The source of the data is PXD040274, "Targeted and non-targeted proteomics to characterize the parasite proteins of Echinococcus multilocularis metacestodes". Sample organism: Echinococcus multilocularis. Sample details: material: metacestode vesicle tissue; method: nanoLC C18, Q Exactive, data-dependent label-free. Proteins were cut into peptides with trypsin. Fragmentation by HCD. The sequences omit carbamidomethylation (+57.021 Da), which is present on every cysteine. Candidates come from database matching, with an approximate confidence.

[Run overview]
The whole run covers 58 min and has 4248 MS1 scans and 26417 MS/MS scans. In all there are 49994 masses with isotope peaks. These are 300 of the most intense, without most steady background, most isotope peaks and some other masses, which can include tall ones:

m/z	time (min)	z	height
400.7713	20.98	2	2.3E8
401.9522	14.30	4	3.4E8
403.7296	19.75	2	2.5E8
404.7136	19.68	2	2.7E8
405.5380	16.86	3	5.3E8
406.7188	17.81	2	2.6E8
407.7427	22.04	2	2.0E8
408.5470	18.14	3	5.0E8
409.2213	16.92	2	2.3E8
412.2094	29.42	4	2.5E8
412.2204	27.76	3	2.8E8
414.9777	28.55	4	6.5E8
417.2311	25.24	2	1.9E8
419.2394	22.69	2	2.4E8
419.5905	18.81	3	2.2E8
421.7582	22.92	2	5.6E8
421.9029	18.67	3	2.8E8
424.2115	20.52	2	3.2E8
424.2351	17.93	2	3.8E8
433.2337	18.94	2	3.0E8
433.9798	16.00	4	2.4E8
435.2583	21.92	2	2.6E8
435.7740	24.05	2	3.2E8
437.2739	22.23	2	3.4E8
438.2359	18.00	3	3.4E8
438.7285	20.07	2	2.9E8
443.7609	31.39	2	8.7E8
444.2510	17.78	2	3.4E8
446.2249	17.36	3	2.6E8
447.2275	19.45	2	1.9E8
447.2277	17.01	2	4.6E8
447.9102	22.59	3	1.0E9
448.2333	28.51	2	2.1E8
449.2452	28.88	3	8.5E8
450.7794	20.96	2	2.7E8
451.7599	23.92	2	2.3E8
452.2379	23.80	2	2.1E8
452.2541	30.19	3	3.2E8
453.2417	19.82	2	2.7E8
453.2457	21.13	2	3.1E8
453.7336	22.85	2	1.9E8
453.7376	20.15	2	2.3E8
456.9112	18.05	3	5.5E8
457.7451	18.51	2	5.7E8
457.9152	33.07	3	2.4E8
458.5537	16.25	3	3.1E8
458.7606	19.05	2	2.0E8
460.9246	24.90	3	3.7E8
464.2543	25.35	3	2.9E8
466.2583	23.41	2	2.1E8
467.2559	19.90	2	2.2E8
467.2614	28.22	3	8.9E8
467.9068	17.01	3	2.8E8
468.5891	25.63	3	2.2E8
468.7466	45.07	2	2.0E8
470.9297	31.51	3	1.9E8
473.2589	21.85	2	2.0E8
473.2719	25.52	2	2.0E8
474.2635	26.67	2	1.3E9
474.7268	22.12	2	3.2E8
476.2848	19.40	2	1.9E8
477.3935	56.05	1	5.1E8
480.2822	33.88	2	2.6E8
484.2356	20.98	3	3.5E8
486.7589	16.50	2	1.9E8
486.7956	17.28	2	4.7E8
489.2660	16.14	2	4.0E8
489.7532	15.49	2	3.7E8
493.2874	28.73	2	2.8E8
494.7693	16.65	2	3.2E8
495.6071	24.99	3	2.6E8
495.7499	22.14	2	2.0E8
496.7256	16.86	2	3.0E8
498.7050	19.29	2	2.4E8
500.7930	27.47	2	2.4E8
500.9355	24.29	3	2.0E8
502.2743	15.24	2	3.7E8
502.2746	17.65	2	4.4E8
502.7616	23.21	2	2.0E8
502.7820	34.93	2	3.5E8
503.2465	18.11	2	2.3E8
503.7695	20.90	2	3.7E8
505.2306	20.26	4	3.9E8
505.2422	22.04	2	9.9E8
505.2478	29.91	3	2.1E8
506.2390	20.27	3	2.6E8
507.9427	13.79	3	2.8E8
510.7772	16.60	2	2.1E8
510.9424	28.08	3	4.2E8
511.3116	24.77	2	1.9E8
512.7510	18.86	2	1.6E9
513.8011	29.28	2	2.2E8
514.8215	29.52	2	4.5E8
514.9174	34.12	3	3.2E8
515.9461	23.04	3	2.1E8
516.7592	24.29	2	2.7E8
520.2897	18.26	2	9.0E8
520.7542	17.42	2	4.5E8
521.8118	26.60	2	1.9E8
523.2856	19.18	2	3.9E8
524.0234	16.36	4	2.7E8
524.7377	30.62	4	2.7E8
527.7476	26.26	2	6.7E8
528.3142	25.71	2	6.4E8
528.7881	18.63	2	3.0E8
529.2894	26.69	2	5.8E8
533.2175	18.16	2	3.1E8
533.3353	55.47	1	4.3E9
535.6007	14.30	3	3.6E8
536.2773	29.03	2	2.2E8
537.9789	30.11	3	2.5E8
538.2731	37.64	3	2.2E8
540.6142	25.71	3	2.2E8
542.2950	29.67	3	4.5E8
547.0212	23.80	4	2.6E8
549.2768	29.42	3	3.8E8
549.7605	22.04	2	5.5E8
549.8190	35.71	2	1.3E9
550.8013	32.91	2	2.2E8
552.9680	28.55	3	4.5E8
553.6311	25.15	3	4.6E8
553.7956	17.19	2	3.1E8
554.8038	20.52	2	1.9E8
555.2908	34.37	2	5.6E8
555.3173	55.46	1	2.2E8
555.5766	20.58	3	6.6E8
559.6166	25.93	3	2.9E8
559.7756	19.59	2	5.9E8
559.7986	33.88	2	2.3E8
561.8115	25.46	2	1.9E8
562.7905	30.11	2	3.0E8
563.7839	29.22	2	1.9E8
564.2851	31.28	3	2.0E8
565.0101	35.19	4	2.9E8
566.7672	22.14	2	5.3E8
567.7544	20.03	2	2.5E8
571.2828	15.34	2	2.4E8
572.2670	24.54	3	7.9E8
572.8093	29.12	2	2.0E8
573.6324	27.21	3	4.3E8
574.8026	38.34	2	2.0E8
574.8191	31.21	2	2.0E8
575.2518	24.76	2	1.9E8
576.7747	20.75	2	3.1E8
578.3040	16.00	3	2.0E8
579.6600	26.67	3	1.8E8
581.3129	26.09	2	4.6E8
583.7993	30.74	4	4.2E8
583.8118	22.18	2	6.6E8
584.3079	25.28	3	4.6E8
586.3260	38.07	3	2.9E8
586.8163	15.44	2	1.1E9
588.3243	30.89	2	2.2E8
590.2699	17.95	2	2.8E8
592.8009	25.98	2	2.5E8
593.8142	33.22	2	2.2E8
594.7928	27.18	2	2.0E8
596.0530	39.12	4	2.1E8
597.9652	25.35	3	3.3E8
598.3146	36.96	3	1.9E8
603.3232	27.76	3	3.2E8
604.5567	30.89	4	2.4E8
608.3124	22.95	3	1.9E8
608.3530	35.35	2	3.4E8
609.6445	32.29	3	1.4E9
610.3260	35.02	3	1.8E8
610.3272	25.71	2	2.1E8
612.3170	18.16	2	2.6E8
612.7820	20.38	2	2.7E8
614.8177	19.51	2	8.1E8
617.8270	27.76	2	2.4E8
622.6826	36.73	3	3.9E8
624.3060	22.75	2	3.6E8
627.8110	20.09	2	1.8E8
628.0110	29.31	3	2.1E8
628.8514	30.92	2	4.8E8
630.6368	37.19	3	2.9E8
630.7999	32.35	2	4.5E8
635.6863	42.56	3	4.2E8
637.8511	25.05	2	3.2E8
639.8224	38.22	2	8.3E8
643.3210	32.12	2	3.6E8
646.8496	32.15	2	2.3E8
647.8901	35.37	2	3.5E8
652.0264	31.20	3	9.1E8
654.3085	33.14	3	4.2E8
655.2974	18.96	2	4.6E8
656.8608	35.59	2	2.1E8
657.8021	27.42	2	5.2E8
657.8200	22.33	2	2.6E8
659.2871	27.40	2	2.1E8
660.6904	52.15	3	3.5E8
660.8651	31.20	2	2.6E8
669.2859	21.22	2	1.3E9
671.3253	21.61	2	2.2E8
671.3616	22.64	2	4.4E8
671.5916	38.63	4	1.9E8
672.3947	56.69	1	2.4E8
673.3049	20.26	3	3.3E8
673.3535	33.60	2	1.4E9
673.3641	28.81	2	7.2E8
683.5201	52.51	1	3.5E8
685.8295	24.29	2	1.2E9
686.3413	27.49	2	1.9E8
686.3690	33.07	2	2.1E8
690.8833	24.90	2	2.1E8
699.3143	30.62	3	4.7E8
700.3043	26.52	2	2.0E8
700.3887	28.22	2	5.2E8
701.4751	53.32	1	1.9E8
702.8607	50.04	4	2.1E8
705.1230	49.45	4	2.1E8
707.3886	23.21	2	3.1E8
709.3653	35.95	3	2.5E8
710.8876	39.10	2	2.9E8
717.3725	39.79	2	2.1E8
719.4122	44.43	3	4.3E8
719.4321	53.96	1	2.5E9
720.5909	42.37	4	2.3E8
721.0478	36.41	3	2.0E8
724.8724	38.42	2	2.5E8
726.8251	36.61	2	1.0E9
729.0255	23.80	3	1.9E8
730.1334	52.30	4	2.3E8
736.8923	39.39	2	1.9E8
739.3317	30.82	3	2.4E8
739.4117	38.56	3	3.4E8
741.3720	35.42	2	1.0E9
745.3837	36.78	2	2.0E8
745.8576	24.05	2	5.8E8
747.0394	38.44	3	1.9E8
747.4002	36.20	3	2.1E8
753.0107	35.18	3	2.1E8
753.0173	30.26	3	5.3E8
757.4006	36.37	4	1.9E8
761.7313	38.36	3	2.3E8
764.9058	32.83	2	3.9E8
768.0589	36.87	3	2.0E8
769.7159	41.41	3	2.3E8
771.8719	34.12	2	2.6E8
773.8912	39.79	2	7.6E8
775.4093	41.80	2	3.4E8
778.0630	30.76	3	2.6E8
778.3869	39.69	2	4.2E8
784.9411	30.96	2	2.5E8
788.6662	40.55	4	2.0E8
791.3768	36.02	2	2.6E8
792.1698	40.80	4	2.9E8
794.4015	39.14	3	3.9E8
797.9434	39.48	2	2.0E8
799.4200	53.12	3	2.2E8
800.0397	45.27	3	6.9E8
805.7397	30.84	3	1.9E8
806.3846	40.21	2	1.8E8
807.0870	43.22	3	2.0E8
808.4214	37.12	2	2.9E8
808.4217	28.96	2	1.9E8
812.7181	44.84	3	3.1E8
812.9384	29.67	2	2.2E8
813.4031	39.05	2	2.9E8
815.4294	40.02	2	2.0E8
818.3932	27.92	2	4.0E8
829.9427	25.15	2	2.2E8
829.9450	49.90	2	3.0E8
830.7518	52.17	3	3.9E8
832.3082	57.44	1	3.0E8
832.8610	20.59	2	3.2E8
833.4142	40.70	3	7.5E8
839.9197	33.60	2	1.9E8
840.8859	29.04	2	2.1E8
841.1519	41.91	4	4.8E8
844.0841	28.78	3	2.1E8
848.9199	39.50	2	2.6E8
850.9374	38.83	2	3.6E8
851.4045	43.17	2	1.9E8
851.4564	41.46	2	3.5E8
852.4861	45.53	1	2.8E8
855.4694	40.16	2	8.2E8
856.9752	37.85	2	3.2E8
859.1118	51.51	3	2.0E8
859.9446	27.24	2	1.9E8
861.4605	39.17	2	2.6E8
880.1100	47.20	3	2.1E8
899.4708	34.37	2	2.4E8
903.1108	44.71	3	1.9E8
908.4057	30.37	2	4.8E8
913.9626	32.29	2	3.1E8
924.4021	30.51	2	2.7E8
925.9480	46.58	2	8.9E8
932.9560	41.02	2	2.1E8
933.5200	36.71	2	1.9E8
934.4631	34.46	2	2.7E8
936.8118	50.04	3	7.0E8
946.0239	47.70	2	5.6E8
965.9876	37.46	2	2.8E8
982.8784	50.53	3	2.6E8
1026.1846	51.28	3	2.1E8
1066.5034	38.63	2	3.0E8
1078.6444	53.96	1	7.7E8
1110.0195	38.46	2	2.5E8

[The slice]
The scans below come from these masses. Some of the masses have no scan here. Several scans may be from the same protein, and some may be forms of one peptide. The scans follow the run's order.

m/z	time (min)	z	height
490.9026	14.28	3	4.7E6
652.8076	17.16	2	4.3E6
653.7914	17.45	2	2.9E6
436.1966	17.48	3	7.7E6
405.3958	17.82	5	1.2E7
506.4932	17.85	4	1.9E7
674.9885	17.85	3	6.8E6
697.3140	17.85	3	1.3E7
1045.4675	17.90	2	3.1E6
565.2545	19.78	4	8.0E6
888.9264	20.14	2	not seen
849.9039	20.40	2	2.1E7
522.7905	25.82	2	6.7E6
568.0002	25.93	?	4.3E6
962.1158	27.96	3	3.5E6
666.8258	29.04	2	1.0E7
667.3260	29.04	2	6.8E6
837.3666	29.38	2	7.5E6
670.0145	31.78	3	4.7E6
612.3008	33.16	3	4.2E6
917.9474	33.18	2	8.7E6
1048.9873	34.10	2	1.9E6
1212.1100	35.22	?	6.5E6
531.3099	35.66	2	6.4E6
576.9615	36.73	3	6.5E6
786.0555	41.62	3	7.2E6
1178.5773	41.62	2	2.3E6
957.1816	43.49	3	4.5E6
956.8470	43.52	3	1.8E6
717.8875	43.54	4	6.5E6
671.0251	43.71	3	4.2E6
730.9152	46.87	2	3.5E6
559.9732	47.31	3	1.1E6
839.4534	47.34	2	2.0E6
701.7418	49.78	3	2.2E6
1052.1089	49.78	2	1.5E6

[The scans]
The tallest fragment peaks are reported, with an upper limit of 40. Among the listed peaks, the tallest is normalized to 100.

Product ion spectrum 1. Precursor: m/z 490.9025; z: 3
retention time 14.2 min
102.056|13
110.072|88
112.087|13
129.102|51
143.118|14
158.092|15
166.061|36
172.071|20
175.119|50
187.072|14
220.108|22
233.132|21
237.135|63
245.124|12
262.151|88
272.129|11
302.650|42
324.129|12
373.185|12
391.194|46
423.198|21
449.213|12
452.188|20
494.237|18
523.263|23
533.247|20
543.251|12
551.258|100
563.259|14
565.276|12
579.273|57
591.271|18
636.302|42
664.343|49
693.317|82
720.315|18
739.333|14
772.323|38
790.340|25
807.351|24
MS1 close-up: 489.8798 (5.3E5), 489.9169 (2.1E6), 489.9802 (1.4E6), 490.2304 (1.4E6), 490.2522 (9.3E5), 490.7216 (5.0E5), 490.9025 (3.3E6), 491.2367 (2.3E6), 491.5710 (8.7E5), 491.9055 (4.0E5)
Assigned peaks:
175.119 y_1
262.151 y_2
391.194 y_3
579.273 y_5
636.302 y_6
693.317 y_7
237.135 b_2
423.198 b_4
494.237 b_5
551.258 b_6
664.343 b_7
158.092 y_1-NH3
245.124 y_2-NH3
373.185 y_3-H2O
790.340 y_8-NH3
533.247 b_6-H2O
523.263 a_6
172.071 internal-NG
187.072 internal-GE
324.129 internal-HGE
102.056 immonium E
110.072 immonium H
112.087 immonium R-NH3
Likeliest peptide: VHGEAGLNGGSTESR (prob. 0.99)
Protein: Carnitine O palmitoyltransferase 2 (EmuJ_001061200, A0A068YDP1)

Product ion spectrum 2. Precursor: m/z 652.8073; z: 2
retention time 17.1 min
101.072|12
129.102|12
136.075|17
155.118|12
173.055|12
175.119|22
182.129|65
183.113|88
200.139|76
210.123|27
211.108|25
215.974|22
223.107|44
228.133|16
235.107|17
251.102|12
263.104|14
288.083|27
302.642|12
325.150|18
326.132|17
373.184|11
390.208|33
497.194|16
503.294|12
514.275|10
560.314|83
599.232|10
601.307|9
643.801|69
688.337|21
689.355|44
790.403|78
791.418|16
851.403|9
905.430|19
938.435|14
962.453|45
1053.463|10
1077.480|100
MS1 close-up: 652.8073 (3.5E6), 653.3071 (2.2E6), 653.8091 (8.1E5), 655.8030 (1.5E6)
Assigned peaks:
175.119 y_1
390.208 y_3
503.294 y_4
560.314 y_5
689.355 y_6
790.403 y_7
905.430 y_8
962.453 y_9
1077.480 y_10
228.133 b_2
373.184 y_3-NH3
210.123 b_2-H2O
211.108 b_2-NH3
325.150 b_3-H2O
326.132 b_3-NH3
497.194 b_5-H2O
599.232 b_6-NH3
101.072 a_1
200.139 a_2
643.801 precursor-H2O(2+)
173.055 internal-DG
288.083 internal-DGD
Likeliest peptide: QVDGDTEGINTR (prob. 0.99)
Protein: Carnitine O palmitoyltransferase 2 (EmuJ_001061200, A0A068YDP1)

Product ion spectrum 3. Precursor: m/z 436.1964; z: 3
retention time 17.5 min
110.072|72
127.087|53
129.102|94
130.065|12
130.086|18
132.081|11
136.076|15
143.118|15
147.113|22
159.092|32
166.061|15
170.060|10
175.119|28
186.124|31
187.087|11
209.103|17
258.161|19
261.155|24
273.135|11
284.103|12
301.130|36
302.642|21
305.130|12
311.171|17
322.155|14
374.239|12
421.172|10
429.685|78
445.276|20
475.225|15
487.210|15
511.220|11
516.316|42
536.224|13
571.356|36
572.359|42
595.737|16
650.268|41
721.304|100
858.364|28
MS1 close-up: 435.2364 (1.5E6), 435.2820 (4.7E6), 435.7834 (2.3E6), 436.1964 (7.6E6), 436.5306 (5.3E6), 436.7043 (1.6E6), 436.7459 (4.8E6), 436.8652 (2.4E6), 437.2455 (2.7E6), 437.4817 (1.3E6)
Assigned peaks:
175.119 y_1
536.224 y_4
650.268 y_5
721.304 y_6
858.364 y_7
429.685 y_7(2+)
511.220 y_8(2+)
421.172 y_7-NH3(2+)
258.161 a_2
209.103 internal-HA
273.135 internal-YH-CO
301.130 internal-YH
487.210 internal-WYH
110.072 immonium H
136.076 immonium Y
159.092 immonium W
Likeliest peptide: VWYHANCNSR (prob. 0.98)
Protein: ATP-dependent RNA helicase (EmuJ_000545600, A0A068Y0A4)

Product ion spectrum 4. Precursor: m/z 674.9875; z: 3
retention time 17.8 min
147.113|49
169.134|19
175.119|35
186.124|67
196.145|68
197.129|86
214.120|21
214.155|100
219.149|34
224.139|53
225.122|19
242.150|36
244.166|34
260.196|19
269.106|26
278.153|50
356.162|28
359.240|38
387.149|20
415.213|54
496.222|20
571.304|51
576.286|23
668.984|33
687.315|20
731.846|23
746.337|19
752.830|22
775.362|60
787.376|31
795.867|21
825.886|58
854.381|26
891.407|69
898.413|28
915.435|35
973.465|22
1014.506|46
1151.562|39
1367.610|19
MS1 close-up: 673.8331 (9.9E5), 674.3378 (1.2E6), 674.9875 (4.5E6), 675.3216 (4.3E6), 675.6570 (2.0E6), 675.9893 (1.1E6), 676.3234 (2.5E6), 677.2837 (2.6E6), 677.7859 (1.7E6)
Assigned peaks:
147.113 y_1
278.153 y_2
415.213 y_3
571.304 y_5
787.376 y_7
915.435 y_8
1014.506 y_9
1151.562 y_10
576.286 y_10(2+)
731.846 y_13(2+)
775.362 y_14(2+)
825.886 y_15(2+)
891.407 y_16(2+)
242.150 b_2
898.413 y_8-NH3
224.139 b_2-H2O
225.122 b_2-NH3
356.162 b_3-NH3
854.381 b_8-H2O
496.222 b_9-H2O(2+)
746.337 b_14-H2O(2+)
795.867 b_15-H2O(2+)
214.155 a_2
668.984 precursor-H2O(3+)
269.106 internal-HM
Likeliest peptide: QLMTSSSHHVQTDGVHMK (prob. 0.99)
Protein: ATP-dependent RNA helicase (EmuJ_000545600, A0A068Y0A4)

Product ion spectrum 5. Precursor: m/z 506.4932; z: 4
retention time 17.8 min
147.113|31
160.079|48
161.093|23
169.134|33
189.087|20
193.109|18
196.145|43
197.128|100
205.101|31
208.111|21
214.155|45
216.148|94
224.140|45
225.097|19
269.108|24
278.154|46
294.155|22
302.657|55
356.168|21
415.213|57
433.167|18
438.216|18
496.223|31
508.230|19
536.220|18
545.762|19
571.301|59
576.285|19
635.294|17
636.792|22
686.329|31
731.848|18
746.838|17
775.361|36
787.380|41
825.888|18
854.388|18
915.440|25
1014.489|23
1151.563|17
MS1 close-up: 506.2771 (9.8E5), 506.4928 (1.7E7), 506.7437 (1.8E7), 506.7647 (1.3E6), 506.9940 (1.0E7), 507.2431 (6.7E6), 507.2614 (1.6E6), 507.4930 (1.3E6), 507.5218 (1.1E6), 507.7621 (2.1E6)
Same neutral mass as scan 4, in a different charge state and at about the same time. The peaks in common include that scan's y_5, y_7, y_8, y_10, y_10(2+), y_13(2+), y_14(2+) and y_15(2+).
Assigned peaks:
147.113 y_1
278.154 y_2
415.213 y_3
208.111 y_3(2+)
571.301 y_5
686.329 y_6
787.380 y_7
915.440 y_8
1151.563 y_10
576.285 y_10(2+)
731.848 y_13(2+)
775.361 y_14(2+)
825.888 y_15(2+)
224.140 b_2-H2O
356.168 b_3-NH3
854.388 b_8-H2O
496.223 b_9-H2O(2+)
545.762 b_10-H2O(2+)
214.155 a_2
161.093 internal-TS-CO
189.087 internal-TS
225.097 internal-SH
269.108 internal-HM
294.155 internal-GVH
Likeliest peptide: QLMTSSSHHVQTDGVHMK (prob. 0.99)
Protein: ATP-dependent RNA helicase (EmuJ_000545600, A0A068Y0A4)

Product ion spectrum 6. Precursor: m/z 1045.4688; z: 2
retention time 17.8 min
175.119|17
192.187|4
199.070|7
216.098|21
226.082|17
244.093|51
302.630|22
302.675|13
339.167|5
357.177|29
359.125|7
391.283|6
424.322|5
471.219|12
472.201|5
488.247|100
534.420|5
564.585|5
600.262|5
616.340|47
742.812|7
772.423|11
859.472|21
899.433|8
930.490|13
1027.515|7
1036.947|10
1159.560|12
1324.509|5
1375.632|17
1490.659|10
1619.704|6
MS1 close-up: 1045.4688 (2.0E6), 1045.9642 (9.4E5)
Assigned peaks:
175.119 y_1
488.247 y_4
616.340 y_5
772.423 y_7
859.472 y_8
930.490 y_9
1159.560 y_11
1375.632 y_13
1490.659 y_14
1619.704 y_15
244.093 b_2
357.177 b_3
471.219 b_4
600.262 b_5
1027.515 y_10-NH3
226.082 b_2-H2O
339.167 b_3-H2O
216.098 a_2
1036.947 precursor-NH3(2+)
472.201 internal-LNED
Likeliest peptide: NELNEDSEDNASGVKPSER (prob. 0.99)
Protein: Dehydrogenase:reductase SDR family (EmuJ_000410100, A0A068XWW4)

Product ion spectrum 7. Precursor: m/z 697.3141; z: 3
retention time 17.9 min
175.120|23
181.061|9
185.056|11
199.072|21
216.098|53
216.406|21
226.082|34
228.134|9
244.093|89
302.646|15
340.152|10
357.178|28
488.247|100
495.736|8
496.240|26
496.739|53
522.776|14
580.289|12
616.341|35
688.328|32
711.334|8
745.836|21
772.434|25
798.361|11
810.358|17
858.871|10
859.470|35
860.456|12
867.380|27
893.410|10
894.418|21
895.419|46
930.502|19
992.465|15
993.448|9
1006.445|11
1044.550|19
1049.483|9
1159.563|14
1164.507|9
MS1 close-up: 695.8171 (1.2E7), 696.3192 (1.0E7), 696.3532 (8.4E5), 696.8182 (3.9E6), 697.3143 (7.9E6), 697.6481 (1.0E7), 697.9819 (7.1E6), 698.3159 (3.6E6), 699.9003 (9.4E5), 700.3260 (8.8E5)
Same neutral mass as scan 6, in a different charge state and at about the same time. Recurring here: scan 6's b_3, y_1, y_4, y_5, y_7, y_8, y_9 and y_11.
Assigned peaks:
175.120 y_1
488.247 y_4
616.341 y_5
772.434 y_7
859.470 y_8
930.502 y_9
1044.550 y_10
522.776 y_10(2+)
1159.563 y_11
580.289 y_11(2+)
688.328 y_13(2+)
745.836 y_14(2+)
810.358 y_15(2+)
867.380 y_16(2+)
244.093 b_2
357.178 b_3
858.871 y_16-NH3(2+)
226.082 b_2-H2O
340.152 b_3-NH3
216.098 a_2
228.134 internal-LN
Likeliest peptide: NELNEDSEDNASGVKPSER (prob. 0.99)
Protein: Dehydrogenase:reductase SDR family (EmuJ_000410100, A0A068XWW4)

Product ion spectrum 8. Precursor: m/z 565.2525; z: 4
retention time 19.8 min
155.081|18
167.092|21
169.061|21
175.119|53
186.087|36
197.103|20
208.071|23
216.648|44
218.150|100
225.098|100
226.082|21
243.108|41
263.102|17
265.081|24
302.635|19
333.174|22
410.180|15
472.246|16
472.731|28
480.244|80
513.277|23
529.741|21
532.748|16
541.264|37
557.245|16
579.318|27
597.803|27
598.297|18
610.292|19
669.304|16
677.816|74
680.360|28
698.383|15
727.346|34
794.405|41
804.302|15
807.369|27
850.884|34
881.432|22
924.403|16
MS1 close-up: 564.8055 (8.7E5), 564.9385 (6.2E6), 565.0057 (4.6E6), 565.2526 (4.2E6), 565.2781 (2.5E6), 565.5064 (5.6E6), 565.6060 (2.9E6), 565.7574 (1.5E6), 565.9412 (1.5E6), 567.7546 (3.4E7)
Assigned peaks:
175.119 y_1
472.246 y_4
472.731 y_8(2+)
541.264 y_9(2+)
597.803 y_10(2+)
677.816 y_11(2+)
727.346 y_12(2+)
807.369 y_13(2+)
850.884 y_14(2+)
924.403 y_15(2+)
225.098 b_2
410.180 b_4
557.245 b_5
804.302 b_7
532.748 y_9-NH3(2+)
669.304 y_11-NH3(2+)
197.103 a_2
186.087 internal-GQ
Likeliest peptide: SHGQFSCVCLHSDRNPAER picked at isotope +1 (prob. 0.90)
Protein: ATP-dependent RNA helicase (EmuJ_000545600, A0A068Y0A4)

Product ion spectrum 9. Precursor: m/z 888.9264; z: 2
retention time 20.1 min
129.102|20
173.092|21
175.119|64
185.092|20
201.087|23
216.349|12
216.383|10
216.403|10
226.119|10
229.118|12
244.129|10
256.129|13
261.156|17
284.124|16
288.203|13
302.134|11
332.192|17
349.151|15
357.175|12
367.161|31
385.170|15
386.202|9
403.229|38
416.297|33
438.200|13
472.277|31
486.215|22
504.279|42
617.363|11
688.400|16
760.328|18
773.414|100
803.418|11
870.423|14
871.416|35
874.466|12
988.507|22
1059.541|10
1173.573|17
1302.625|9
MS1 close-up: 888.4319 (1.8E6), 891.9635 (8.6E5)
Assigned peaks: nothing assigned
Likeliest peptide: not identified

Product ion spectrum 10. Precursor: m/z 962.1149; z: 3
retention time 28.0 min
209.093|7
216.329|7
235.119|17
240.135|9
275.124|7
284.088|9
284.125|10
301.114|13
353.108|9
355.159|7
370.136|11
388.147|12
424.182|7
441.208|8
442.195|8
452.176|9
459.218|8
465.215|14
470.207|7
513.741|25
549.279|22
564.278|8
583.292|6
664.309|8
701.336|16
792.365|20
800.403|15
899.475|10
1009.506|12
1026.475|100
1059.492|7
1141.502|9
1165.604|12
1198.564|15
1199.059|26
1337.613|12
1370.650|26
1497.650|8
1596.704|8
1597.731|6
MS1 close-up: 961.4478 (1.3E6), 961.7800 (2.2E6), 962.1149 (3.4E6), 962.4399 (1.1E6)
Assigned peaks:
549.279 y_4
664.309 y_5
792.365 y_6
465.215 y_7(2+)
1026.475 y_8
513.741 y_8(2+)
1141.502 y_9
1337.613 y_11
1497.650 y_12
1198.564 y_20(2+)
301.114 b_3
388.147 b_4
284.088 b_3-NH3
370.136 b_4-H2O
235.119 internal-PH
275.124 internal-HH
564.278 internal-PETVH
701.336 internal-PETVHH
1199.059 y_20(2+) M+1
Likeliest peptide: GQDSVPETVHHVVCPVDPHQDTSWR picked at isotope +2 (prob. 0.99)
Protein: ATP-dependent RNA helicase (EmuJ_000545600, A0A068Y0A4)

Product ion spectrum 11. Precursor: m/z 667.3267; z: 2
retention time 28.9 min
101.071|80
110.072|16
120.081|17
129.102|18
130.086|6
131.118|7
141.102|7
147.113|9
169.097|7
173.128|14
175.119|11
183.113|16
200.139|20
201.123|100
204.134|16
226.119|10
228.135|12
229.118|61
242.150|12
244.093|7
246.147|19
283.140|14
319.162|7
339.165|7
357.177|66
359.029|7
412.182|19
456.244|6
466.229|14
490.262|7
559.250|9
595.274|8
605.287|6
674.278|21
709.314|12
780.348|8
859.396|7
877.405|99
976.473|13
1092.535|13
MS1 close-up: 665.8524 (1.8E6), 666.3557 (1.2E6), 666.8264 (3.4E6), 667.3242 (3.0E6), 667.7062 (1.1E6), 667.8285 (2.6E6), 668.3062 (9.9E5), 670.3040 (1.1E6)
Assigned peaks:
147.113 y_1
204.134 y_2
319.162 y_3
466.229 y_4
595.274 y_5
709.314 y_6
780.348 y_7
877.405 y_8
976.473 y_9
229.118 b_2
357.177 b_3
456.244 b_4
129.102 y_1-H2O
130.086 y_1-NH3
859.396 y_8-H2O
339.165 b_3-H2O
201.123 a_2
141.102 internal-PA-CO
169.097 internal-PA
200.139 internal-QV-CO
228.135 internal-QV
242.150 internal-LQ
244.093 internal-NE
283.140 internal-PAN
412.182 internal-PANE
559.250 internal-PANEF
674.278 internal-PANEFD
101.071 immonium Q
120.081 immonium F
Likeliest peptide: DLQVPANEFDGK picked at isotope +1 (prob. 0.99)
Protein: ATP-dependent RNA helicase (EmuJ_000545600, A0A068Y0A4)

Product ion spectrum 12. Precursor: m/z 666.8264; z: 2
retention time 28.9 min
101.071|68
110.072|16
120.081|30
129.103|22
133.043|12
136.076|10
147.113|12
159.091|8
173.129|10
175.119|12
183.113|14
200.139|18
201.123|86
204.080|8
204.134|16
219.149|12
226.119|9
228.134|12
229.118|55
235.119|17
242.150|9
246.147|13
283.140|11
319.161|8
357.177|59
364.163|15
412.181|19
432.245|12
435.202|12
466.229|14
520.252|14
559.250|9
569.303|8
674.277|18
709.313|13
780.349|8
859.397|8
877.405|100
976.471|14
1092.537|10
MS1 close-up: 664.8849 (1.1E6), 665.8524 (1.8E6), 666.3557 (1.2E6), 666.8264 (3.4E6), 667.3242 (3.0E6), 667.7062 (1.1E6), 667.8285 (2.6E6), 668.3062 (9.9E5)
Assigned peaks:
147.113 y_1
204.134 y_2
319.161 y_3
466.229 y_4
709.313 y_6
780.349 y_7
877.405 y_8
976.471 y_9
229.118 b_2
357.177 b_3
129.103 y_1-H2O
859.397 y_8-H2O
201.123 a_2
200.139 internal-QV-CO
228.134 internal-QV
242.150 internal-LQ
283.140 internal-PAN
412.181 internal-PANE
559.250 internal-PANEF
674.277 internal-PANEFD
101.071 immonium Q
120.081 immonium F
Likeliest peptide: DLQVPANEFDGK (prob. 0.99)
Protein: ATP-dependent RNA helicase (EmuJ_000545600, A0A068Y0A4)

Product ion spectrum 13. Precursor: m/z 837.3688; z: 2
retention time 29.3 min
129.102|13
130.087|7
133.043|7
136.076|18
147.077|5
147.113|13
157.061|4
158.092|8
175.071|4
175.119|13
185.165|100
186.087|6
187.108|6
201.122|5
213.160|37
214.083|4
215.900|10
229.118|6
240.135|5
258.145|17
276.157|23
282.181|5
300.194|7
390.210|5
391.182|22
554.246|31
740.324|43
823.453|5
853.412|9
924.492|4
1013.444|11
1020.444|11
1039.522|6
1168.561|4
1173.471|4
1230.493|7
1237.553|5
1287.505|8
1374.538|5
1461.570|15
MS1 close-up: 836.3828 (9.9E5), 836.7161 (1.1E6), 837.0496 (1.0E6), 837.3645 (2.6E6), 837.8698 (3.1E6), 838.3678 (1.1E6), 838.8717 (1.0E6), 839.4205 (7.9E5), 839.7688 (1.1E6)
Assigned peaks:
147.113 y_1
276.157 y_2
391.182 y_3
554.246 y_4
740.324 y_5
853.412 y_6
1013.444 y_7
1173.471 y_8
1230.493 y_9
1287.505 y_10
1374.538 y_11
1461.570 y_12
213.160 b_2
300.194 b_3
129.102 y_1-H2O
130.087 y_1-NH3
258.145 y_2-H2O
282.181 b_3-H2O
185.165 a_2
147.077 internal-SS-CO
157.061 internal-SS-H2O
175.071 internal-SS
187.108 internal-VS
133.043 immonium C(cam)
136.076 immonium Y
Likeliest peptide: LVSSGGCCIWYDEK (prob. 0.99)
Protein: ATP-dependent RNA helicase (EmuJ_000545600, A0A068Y0A4)

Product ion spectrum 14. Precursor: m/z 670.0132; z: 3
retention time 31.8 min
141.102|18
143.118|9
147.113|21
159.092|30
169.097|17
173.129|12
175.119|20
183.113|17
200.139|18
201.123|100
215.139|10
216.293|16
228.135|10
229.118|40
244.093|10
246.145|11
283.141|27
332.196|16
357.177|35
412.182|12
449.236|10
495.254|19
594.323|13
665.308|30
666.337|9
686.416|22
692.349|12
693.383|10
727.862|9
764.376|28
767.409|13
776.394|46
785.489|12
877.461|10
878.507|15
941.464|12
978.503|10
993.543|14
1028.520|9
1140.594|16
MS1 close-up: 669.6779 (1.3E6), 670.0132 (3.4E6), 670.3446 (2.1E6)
Assigned peaks:
147.113 y_1
332.196 y_3
495.254 y_4
594.323 y_5
693.383 y_6
878.507 y_8
993.543 y_9
1140.594 y_10
692.349 y_12(2+)
727.862 y_13(2+)
776.394 y_14(2+)
229.118 b_2
357.177 b_3
201.123 a_2
141.102 internal-PA-CO
169.097 internal-PA
200.139 internal-QV-CO
228.135 internal-QV
244.093 internal-NE
283.141 internal-PAN
412.182 internal-PANE
Likeliest peptide: DLQVPANEFDGKVVYGQK picked at isotope +1 (prob. 0.99)
Protein: ATP-dependent RNA helicase (EmuJ_000545600, A0A068Y0A4)

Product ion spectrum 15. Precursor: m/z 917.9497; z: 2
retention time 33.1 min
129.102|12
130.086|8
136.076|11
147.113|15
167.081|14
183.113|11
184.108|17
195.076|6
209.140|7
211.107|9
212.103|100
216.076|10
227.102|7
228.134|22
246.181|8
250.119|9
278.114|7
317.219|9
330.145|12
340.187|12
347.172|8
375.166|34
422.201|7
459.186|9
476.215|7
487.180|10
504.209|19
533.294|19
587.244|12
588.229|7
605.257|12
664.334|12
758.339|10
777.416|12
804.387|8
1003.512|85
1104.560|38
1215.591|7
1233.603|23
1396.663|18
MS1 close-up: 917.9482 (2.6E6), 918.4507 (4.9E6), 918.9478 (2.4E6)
Assigned peaks:
147.113 y_1
246.181 y_2
317.219 y_3
533.294 y_5
664.334 y_6
777.416 y_7
1003.512 y_9
1104.560 y_10
1233.603 y_11
1396.663 y_12
804.387 y_14(2+)
228.134 b_2
129.102 y_1-H2O
130.086 y_1-NH3
1215.591 y_11-H2O
211.107 b_2-NH3
422.201 b_4-NH3
184.108 internal-NP-CO
212.103 internal-NP
227.102 internal-PE
250.119 internal-NY-CO
278.114 internal-NY
340.187 internal-PEL
375.166 internal-PNY
504.209 internal-PNYE
605.257 internal-PNYET
136.076 immonium Y
Likeliest peptide: LNPNYETPELMSEAVK (prob. 0.99)
Protein: ATP-dependent RNA helicase (EmuJ_000545600, A0A068Y0A4)

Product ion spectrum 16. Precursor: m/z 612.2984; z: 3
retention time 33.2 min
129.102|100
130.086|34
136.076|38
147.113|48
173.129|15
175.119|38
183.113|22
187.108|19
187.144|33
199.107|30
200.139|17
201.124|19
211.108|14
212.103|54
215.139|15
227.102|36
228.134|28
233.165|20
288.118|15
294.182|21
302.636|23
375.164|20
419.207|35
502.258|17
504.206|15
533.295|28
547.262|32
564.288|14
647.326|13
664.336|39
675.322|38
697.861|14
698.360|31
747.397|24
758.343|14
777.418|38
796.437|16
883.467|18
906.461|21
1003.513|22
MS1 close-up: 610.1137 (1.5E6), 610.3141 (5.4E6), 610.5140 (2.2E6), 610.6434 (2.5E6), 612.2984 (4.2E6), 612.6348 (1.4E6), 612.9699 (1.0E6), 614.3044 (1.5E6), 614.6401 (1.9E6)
The same neutral mass as scan 15, in a different charge state and at about the same time. Recurring here: scan 15's b_2, y_1, y_5, y_6, y_7 and y_9.
Assigned peaks:
147.113 y_1
533.295 y_5
664.336 y_6
777.418 y_7
906.461 y_8
1003.513 y_9
502.258 y_9(2+)
228.134 b_2
129.102 y_1-H2O
130.086 y_1-NH3
211.108 b_2-NH3
200.139 a_2
288.118 internal-SEA
375.164 internal-PNY
504.206 internal-PNYE
136.076 immonium Y
Likeliest peptide: LNPNYETPELMSEAVK (prob. 0.90)
Protein: ATP-dependent RNA helicase (EmuJ_000545600, A0A068Y0A4)

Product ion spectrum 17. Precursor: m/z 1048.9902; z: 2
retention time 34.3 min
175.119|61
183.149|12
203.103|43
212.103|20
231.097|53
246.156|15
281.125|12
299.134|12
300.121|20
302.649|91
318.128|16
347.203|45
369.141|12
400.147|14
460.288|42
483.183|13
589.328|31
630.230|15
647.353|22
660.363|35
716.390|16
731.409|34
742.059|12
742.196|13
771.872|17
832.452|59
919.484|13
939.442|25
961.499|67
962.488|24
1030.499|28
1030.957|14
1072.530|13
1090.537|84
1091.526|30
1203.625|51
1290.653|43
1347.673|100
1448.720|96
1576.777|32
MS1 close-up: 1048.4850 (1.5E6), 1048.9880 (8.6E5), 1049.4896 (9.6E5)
Assigned peaks:
175.119 y_1
246.156 y_2
347.203 y_3
460.288 y_4
589.328 y_5
660.363 y_6
731.409 y_7
832.452 y_8
961.499 y_9
1090.537 y_10
1203.625 y_11
1290.653 y_12
1347.673 y_13
1448.720 y_14
1576.777 y_16
231.097 b_2
318.128 b_3
1072.530 y_10-H2O
300.121 b_3-H2O
630.230 b_7-H2O
203.103 a_2
Likeliest peptide: TESSDGATGSLEETAAEITAR picked at isotope +1 (prob. 0.99)
Protein: Dehydrogenase:reductase SDR family (EmuJ_000410100, A0A068XWW4)

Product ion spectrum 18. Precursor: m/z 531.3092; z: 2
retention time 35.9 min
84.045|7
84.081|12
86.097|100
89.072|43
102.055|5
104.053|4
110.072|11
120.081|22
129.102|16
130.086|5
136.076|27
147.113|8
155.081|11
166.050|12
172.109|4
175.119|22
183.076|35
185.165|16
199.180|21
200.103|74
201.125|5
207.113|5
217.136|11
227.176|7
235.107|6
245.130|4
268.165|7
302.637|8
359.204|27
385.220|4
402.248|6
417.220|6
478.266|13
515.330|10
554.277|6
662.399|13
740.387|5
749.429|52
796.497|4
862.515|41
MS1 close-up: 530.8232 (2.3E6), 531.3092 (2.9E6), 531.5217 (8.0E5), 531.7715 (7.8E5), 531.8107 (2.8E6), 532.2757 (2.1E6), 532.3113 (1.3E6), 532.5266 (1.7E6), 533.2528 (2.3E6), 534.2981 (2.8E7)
Assigned peaks:
175.119 y_1
402.248 y_3
515.330 y_4
662.399 y_5
749.429 y_6
862.515 y_7
200.103 b_2
385.220 y_3-NH3
183.076 b_2-NH3
172.109 a_2
201.125 internal-IS
207.113 internal-SF-CO
235.107 internal-SF
84.045 immonium Q-NH3
86.097 immonium L/I
120.081 immonium F
Likeliest peptide: AQISFLNLR (prob. 0.99)
Protein: ATP-dependent RNA helicase (EmuJ_000545600, A0A068Y0A4)

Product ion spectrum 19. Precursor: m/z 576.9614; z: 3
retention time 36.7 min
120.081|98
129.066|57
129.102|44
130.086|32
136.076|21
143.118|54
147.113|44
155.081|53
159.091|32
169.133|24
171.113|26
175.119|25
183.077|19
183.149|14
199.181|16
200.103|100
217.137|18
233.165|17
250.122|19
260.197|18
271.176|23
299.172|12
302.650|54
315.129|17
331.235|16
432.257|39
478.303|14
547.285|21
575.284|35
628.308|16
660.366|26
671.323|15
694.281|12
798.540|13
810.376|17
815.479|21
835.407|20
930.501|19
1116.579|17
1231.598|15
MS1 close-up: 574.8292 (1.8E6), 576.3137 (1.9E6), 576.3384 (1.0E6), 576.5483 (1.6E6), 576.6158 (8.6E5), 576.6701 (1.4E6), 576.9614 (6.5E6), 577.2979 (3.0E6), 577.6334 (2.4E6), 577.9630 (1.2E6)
Assigned peaks:
147.113 y_1
260.197 y_2
331.235 y_3
478.303 y_4
815.479 y_7
930.501 y_8
1116.579 y_9
129.066 b_2
200.103 b_3
299.172 b_4
129.102 y_1-H2O
130.086 y_1-NH3
271.176 a_4
143.118 internal-AV-CO
171.113 internal-AV
315.129 internal-AQD
120.081 immonium F
159.091 immonium W
Likeliest peptide: GAAVAQDWDSHLFALK (prob. 0.99)
Protein: Carnitine O palmitoyltransferase 2 (EmuJ_001061200, A0A068YDP1)
Further peaks fit a co-eluting peptide: QSVHSGDVFILDLGSR (3+), giving y_1 175.119, y_4 432.257, y_5 547.285, y_6 660.366, b_8 810.376

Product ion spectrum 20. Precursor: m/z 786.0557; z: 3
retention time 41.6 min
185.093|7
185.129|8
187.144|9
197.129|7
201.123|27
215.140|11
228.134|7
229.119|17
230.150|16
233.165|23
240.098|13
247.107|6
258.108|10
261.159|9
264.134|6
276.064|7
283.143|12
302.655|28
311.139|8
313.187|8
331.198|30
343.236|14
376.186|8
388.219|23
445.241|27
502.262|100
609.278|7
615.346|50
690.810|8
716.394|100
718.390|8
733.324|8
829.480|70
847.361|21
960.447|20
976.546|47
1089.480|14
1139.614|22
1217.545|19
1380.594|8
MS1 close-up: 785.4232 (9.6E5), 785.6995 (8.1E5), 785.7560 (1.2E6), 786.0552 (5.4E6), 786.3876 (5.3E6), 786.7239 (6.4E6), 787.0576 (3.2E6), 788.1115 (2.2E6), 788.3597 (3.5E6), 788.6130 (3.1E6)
Assigned peaks:
331.198 y_3
388.219 y_4
445.241 y_5
502.262 y_6
615.346 y_7
716.394 y_8
829.480 y_9
976.546 y_10
1139.614 y_11
230.150 b_2
343.236 b_3
733.324 b_6
847.361 b_7
960.447 b_8
1089.480 b_9
1217.545 b_10
609.278 b_10(2+)
690.810 b_11(2+)
313.187 y_3-H2O
185.093 internal-PS
187.144 internal-IT-CO
197.129 internal-IT-H2O
201.123 internal-LD-CO
215.140 internal-IT
228.134 internal-NL
229.119 internal-LD
233.165 internal-FI-CO
240.098 internal-EQ-H2O
258.108 internal-EQ
261.159 internal-FI
276.064 internal-DC
283.143 internal-YF-CO
311.139 internal-YF
Likeliest peptide: TKLDCDNLEQYFITLGGGPSK (prob. 0.99)
Protein: ATP-dependent RNA helicase (EmuJ_000545600, A0A068Y0A4)

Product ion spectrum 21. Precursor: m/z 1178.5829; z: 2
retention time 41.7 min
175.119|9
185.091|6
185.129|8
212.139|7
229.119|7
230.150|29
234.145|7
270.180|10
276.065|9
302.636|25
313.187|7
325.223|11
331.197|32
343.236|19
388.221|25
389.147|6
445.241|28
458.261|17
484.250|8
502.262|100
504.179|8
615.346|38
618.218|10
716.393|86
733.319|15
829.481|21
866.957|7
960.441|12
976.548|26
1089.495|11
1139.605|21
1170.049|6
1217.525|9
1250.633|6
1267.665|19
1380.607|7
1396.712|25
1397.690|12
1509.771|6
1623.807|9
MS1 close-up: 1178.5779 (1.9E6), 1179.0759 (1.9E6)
The same neutral mass as scan 20, in a different charge state and at about the same time. Shared peaks include that scan's y_4, y_5, y_6, y_7, y_8, y_9, y_10 and y_11.
Assigned peaks:
234.145 y_2
331.197 y_3
388.221 y_4
445.241 y_5
502.262 y_6
615.346 y_7
716.393 y_8
829.481 y_9
976.548 y_10
1139.605 y_11
1267.665 y_12
1396.712 y_13
230.150 b_2
343.236 b_3
458.261 b_4
733.319 b_6
960.441 b_8
1089.495 b_9
1380.607 b_11
313.187 y_3-H2O
484.250 y_6-H2O
1250.633 y_12-NH3
212.139 b_2-H2O
325.223 b_3-H2O
1170.049 precursor-NH3(2+)
185.091 internal-PS
229.119 internal-LD
276.065 internal-DC
389.147 internal-LDC
504.179 internal-LDCD
Likeliest peptide: TKLDCDNLEQYFITLGGGPSK (prob. 0.99)
Protein: ATP-dependent RNA helicase (EmuJ_000545600, A0A068Y0A4)

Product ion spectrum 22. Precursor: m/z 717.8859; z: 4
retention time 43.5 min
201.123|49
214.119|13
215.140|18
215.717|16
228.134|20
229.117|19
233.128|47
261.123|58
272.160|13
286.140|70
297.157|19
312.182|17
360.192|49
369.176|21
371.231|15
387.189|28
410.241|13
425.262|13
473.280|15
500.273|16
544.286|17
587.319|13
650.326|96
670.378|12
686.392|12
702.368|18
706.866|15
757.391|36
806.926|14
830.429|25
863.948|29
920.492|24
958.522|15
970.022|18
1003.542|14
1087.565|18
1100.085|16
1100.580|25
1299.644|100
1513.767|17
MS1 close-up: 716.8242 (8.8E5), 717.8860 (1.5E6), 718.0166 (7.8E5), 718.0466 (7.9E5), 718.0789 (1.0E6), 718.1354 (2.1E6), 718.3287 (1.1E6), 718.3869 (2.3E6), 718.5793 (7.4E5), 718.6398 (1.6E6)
Assigned peaks:
312.182 y_2
425.262 y_3
702.368 y_5
830.429 y_6
958.522 y_7
1087.565 y_8
544.286 y_8(2+)
1299.644 y_10
650.326 y_10(2+)
706.866 y_11(2+)
1513.767 y_12
757.391 y_12(2+)
806.926 y_13(2+)
863.948 y_14(2+)
920.492 y_15(2+)
970.022 y_16(2+)
1100.085 y_18(2+)
286.140 b_3
500.273 b_5
670.378 b_7
201.123 internal-VT
214.119 internal-NV
215.140 internal-IT
228.134 internal-IN
229.117 internal-ID
233.128 internal-PY-CO
261.123 internal-PY
272.160 internal-ITG
360.192 internal-PYV
387.189 internal-DITG
473.280 internal-LPYV
587.319 internal-PYVIN
686.392 internal-PYVINV
1100.580 y_18(2+) M+1
Likeliest peptide: GIDITGLPYVINVTLPDEKQNYIHR (prob. 0.98)
Protein: ATP-dependent RNA helicase (EmuJ_000545600, A0A068Y0A4)

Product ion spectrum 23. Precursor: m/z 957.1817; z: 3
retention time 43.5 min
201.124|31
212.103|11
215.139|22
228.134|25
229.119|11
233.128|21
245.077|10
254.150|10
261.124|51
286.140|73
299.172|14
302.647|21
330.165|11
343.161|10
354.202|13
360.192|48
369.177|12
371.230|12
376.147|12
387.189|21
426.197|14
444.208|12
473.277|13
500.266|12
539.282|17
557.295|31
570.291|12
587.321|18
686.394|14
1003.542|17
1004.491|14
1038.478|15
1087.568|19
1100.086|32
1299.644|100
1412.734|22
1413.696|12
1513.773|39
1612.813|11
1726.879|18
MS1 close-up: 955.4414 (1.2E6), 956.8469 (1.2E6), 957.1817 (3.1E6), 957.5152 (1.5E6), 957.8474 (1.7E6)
Assigned peaks:
1087.568 y_8
1299.644 y_10
1412.734 y_11
1513.773 y_12
1612.813 y_13
1726.879 y_14
1100.086 y_18(2+)
286.140 b_3
500.266 b_5
557.295 b_6
539.282 b_6-H2O
201.124 internal-VT
215.139 internal-IT
228.134 internal-IN
229.119 internal-ID
233.128 internal-PY-CO
245.077 internal-DE
261.124 internal-PY
330.165 internal-DIT
360.192 internal-PYV
387.189 internal-DITG
473.277 internal-LPYV
587.321 internal-PYVIN
Likeliest peptide: GIDITGLPYVINVTLPDEKQNYIHR picked at isotope +1 (prob. 0.90)
Protein: ATP-dependent RNA helicase (EmuJ_000545600, A0A068Y0A4)

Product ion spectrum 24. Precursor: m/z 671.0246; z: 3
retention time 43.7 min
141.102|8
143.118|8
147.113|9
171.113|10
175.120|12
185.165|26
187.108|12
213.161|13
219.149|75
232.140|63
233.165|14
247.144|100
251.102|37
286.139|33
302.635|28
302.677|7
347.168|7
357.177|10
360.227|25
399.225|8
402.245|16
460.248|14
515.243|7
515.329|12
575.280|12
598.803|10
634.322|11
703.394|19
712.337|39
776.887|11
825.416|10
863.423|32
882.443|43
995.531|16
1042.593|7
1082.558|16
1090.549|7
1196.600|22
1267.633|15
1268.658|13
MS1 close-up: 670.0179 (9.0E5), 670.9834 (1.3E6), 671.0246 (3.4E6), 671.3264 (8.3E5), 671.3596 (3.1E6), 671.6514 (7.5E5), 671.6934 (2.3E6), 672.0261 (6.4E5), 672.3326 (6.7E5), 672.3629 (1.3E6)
Assigned peaks:
175.120 y_1
232.140 y_2
347.168 y_3
460.248 y_4
575.280 y_5
712.337 y_6
825.416 y_7
882.443 y_8
995.531 y_9
1082.558 y_10
1196.600 y_11
598.803 y_11(2+)
1267.633 y_12
634.322 y_12(2+)
776.887 y_15(2+)
247.144 b_2
360.227 b_3
219.149 a_2
143.118 internal-VA-CO
171.113 internal-VA
185.165 internal-IV-CO
213.161 internal-IV
286.139 internal-VAD
357.177 internal-ADVA
399.225 internal-IVAD
Likeliest peptide: VFIVADVANSLGIHDIDGR (prob. 0.99)
Protein: Dehydrogenase:reductase SDR family (EmuJ_000410100, A0A068XWW4)

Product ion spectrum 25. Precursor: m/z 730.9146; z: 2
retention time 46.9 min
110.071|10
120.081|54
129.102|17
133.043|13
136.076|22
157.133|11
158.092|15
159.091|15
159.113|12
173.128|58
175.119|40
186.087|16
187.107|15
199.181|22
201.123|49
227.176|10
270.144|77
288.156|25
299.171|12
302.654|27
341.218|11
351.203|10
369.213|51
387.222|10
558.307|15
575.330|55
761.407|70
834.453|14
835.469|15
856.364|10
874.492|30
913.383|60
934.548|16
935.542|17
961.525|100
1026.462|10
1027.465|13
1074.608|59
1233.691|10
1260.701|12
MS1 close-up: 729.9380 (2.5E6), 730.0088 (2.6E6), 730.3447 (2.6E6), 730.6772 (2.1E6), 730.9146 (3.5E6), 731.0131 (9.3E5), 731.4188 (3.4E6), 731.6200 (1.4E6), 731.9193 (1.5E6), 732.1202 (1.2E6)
Assigned peaks:
175.119 y_1
575.330 y_5
761.407 y_6
874.492 y_7
961.525 y_8
1074.608 y_9
1260.701 y_11
201.123 b_2
288.156 b_3
387.222 b_4
158.092 y_1-NH3
558.307 y_5-NH3
270.144 b_3-H2O
369.213 b_4-H2O
173.128 a_2
159.113 internal-SV-CO
187.107 internal-SV
120.081 immonium F
159.091 immonium W
Likeliest peptide: SLSVISIWPGFVR (prob. 0.99)
Protein: Dehydrogenase:reductase SDR family (EmuJ_000410100, A0A068XWW4)

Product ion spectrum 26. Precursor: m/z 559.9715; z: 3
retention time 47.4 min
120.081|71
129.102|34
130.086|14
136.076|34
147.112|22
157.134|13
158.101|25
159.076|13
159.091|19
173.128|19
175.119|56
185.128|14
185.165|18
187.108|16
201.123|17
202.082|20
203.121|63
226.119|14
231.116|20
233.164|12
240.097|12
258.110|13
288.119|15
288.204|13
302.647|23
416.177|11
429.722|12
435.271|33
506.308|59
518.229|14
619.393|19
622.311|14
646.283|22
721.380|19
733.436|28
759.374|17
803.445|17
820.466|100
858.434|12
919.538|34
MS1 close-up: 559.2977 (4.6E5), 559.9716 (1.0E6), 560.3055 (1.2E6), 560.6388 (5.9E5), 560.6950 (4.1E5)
Assigned peaks:
175.119 y_1
288.204 y_2
435.271 y_3
506.308 y_4
619.393 y_5
733.436 y_6
820.466 y_7
919.538 y_8
231.116 b_2
518.229 b_5
646.283 b_6
759.374 b_7
858.434 b_8
803.445 y_7-NH3
203.121 a_2
157.134 internal-LA-CO
159.076 internal-SA
185.128 internal-LA
187.108 internal-VS
202.082 internal-SN
240.097 internal-EQ-H2O
258.110 internal-EQ
288.119 internal-SAE
416.177 internal-SAEQ
120.081 immonium F
Likeliest peptide: MVSAEQLVSNLAFIR (prob. 0.99)
Protein: Carnitine O palmitoyltransferase 2 (EmuJ_001061200, A0A068YDP1)

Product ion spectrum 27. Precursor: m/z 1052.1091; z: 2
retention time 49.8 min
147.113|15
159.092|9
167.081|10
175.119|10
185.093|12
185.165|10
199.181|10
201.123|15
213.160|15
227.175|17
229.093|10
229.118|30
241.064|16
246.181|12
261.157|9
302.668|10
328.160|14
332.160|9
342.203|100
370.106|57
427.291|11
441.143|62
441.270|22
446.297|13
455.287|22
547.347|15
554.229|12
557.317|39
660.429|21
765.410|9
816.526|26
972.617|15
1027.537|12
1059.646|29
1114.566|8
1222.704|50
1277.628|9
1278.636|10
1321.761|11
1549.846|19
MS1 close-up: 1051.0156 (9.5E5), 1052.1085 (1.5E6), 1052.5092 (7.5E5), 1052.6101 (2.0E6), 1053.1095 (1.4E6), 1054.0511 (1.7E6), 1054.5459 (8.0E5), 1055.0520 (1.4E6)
Assigned peaks:
147.113 y_1
246.181 y_2
446.297 y_4
547.347 y_5
660.429 y_6
816.526 y_8
972.617 y_10
1059.646 y_11
1222.704 y_12
1321.761 y_13
1549.846 y_15
229.118 b_2
342.203 b_3
455.287 b_4
765.410 b_7-NH3
1027.537 b_9-NH3
1114.566 b_10-NH3
201.123 a_2
427.291 a_4
185.165 internal-LV-CO
199.181 internal-IL-CO
213.160 internal-LV
227.175 internal-IL
229.093 internal-NN
328.160 internal-VNN
441.270 internal-DILV
Likeliest peptide: LDILVNNVYSGVGVLTSIVK (prob. 0.99)
Protein: Dehydrogenase:reductase SDR family (EmuJ_000410100, A0A068XWW4)

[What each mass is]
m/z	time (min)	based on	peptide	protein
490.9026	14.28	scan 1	VHGEAGLNGGSTESR	Carnitine O palmitoyltransferase 2 (A0A068YDP1)
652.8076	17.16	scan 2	QVDGDTEGINTR	Carnitine O palmitoyltransferase 2 (A0A068YDP1)
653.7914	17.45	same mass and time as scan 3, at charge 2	VWYHANCNSR	ATP-dependent RNA helicase (A0A068Y0A4)
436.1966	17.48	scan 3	VWYHANCNSR	ATP-dependent RNA helicase (A0A068Y0A4)
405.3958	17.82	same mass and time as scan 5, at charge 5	QLMTSSSHHVQTDGVHMK	ATP-dependent RNA helicase (A0A068Y0A4)
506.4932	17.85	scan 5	QLMTSSSHHVQTDGVHMK	ATP-dependent RNA helicase (A0A068Y0A4)
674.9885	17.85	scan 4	QLMTSSSHHVQTDGVHMK	ATP-dependent RNA helicase (A0A068Y0A4)
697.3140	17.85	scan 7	NELNEDSEDNASGVKPSER	Dehydrogenase:reductase SDR family (A0A068XWW4)
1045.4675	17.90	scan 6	NELNEDSEDNASGVKPSER	Dehydrogenase:reductase SDR family (A0A068XWW4)
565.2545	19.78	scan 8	SHGQFSCVCLHSDRNPAER picked at isotope +1	ATP-dependent RNA helicase (A0A068Y0A4)
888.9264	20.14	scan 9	unlabelled	-
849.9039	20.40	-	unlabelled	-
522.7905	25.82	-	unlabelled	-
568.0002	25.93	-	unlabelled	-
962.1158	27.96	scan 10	GQDSVPETVHHVVCPVDPHQDTSWR picked at isotope +2	ATP-dependent RNA helicase (A0A068Y0A4)
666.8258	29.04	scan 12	DLQVPANEFDGK	ATP-dependent RNA helicase (A0A068Y0A4)
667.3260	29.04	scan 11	DLQVPANEFDGK picked at isotope +1	ATP-dependent RNA helicase (A0A068Y0A4)
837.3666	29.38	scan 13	LVSSGGCCIWYDEK	ATP-dependent RNA helicase (A0A068Y0A4)
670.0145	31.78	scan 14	DLQVPANEFDGKVVYGQK picked at isotope +1	ATP-dependent RNA helicase (A0A068Y0A4)
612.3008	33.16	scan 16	LNPNYETPELMSEAVK	ATP-dependent RNA helicase (A0A068Y0A4)
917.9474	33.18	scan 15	LNPNYETPELMSEAVK	ATP-dependent RNA helicase (A0A068Y0A4)
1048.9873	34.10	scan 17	TESSDGATGSLEETAAEITAR picked at isotope +1	Dehydrogenase:reductase SDR family (A0A068XWW4)
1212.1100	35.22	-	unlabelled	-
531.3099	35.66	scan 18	AQISFLNLR	ATP-dependent RNA helicase (A0A068Y0A4)
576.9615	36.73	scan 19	GAAVAQDWDSHLFALK	Carnitine O palmitoyltransferase 2 (A0A068YDP1)
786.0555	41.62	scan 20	TKLDCDNLEQYFITLGGGPSK	ATP-dependent RNA helicase (A0A068Y0A4)
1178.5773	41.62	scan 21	TKLDCDNLEQYFITLGGGPSK	ATP-dependent RNA helicase (A0A068Y0A4)
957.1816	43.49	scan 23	GIDITGLPYVINVTLPDEKQNYIHR picked at isotope +1	ATP-dependent RNA helicase (A0A068Y0A4)
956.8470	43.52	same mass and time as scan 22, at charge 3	GIDITGLPYVINVTLPDEKQNYIHR	ATP-dependent RNA helicase (A0A068Y0A4)
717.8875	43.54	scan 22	GIDITGLPYVINVTLPDEKQNYIHR	ATP-dependent RNA helicase (A0A068Y0A4)
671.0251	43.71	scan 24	VFIVADVANSLGIHDIDGR	Dehydrogenase:reductase SDR family (A0A068XWW4)
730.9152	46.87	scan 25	SLSVISIWPGFVR	Dehydrogenase:reductase SDR family (A0A068XWW4)
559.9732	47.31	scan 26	MVSAEQLVSNLAFIR	Carnitine O palmitoyltransferase 2 (A0A068YDP1)
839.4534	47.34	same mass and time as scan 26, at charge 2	MVSAEQLVSNLAFIR	Carnitine O palmitoyltransferase 2 (A0A068YDP1)
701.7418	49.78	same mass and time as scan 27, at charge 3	LDILVNNVYSGVGVLTSIVK	Dehydrogenase:reductase SDR family (A0A068XWW4)
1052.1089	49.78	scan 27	LDILVNNVYSGVGVLTSIVK	Dehydrogenase:reductase SDR family (A0A068XWW4)

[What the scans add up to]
- Scans 1, 2, 19 and 26: 4 peptides of Carnitine O palmitoyltransferase 2 (EmuJ_001061200, A0A068YDP1). These scans cover residues 221-235, 267-278, 448-462 and 520-535 of its 642 residues.
- Scans 3, 4, 5, 8, 10, 11, 12, 13, 14, 15, 16, 18, 20, 21, 22 and 23: 11 peptides of ATP-dependent RNA helicase (EmuJ_000545600, A0A068Y0A4). These scans cover residues 436-478, 481-496, 521-560, 584-608, 632-641, 650-663, 683-700 and 729-737 of its 744 residues.
- Scans 6, 7, 17, 24, 25 and 27: 5 peptides of Dehydrogenase:reductase SDR family (EmuJ_000410100, A0A068XWW4). These scans cover residues 108-128, 160-179, 224-242, 289-301 and 352-370 of its 412 residues.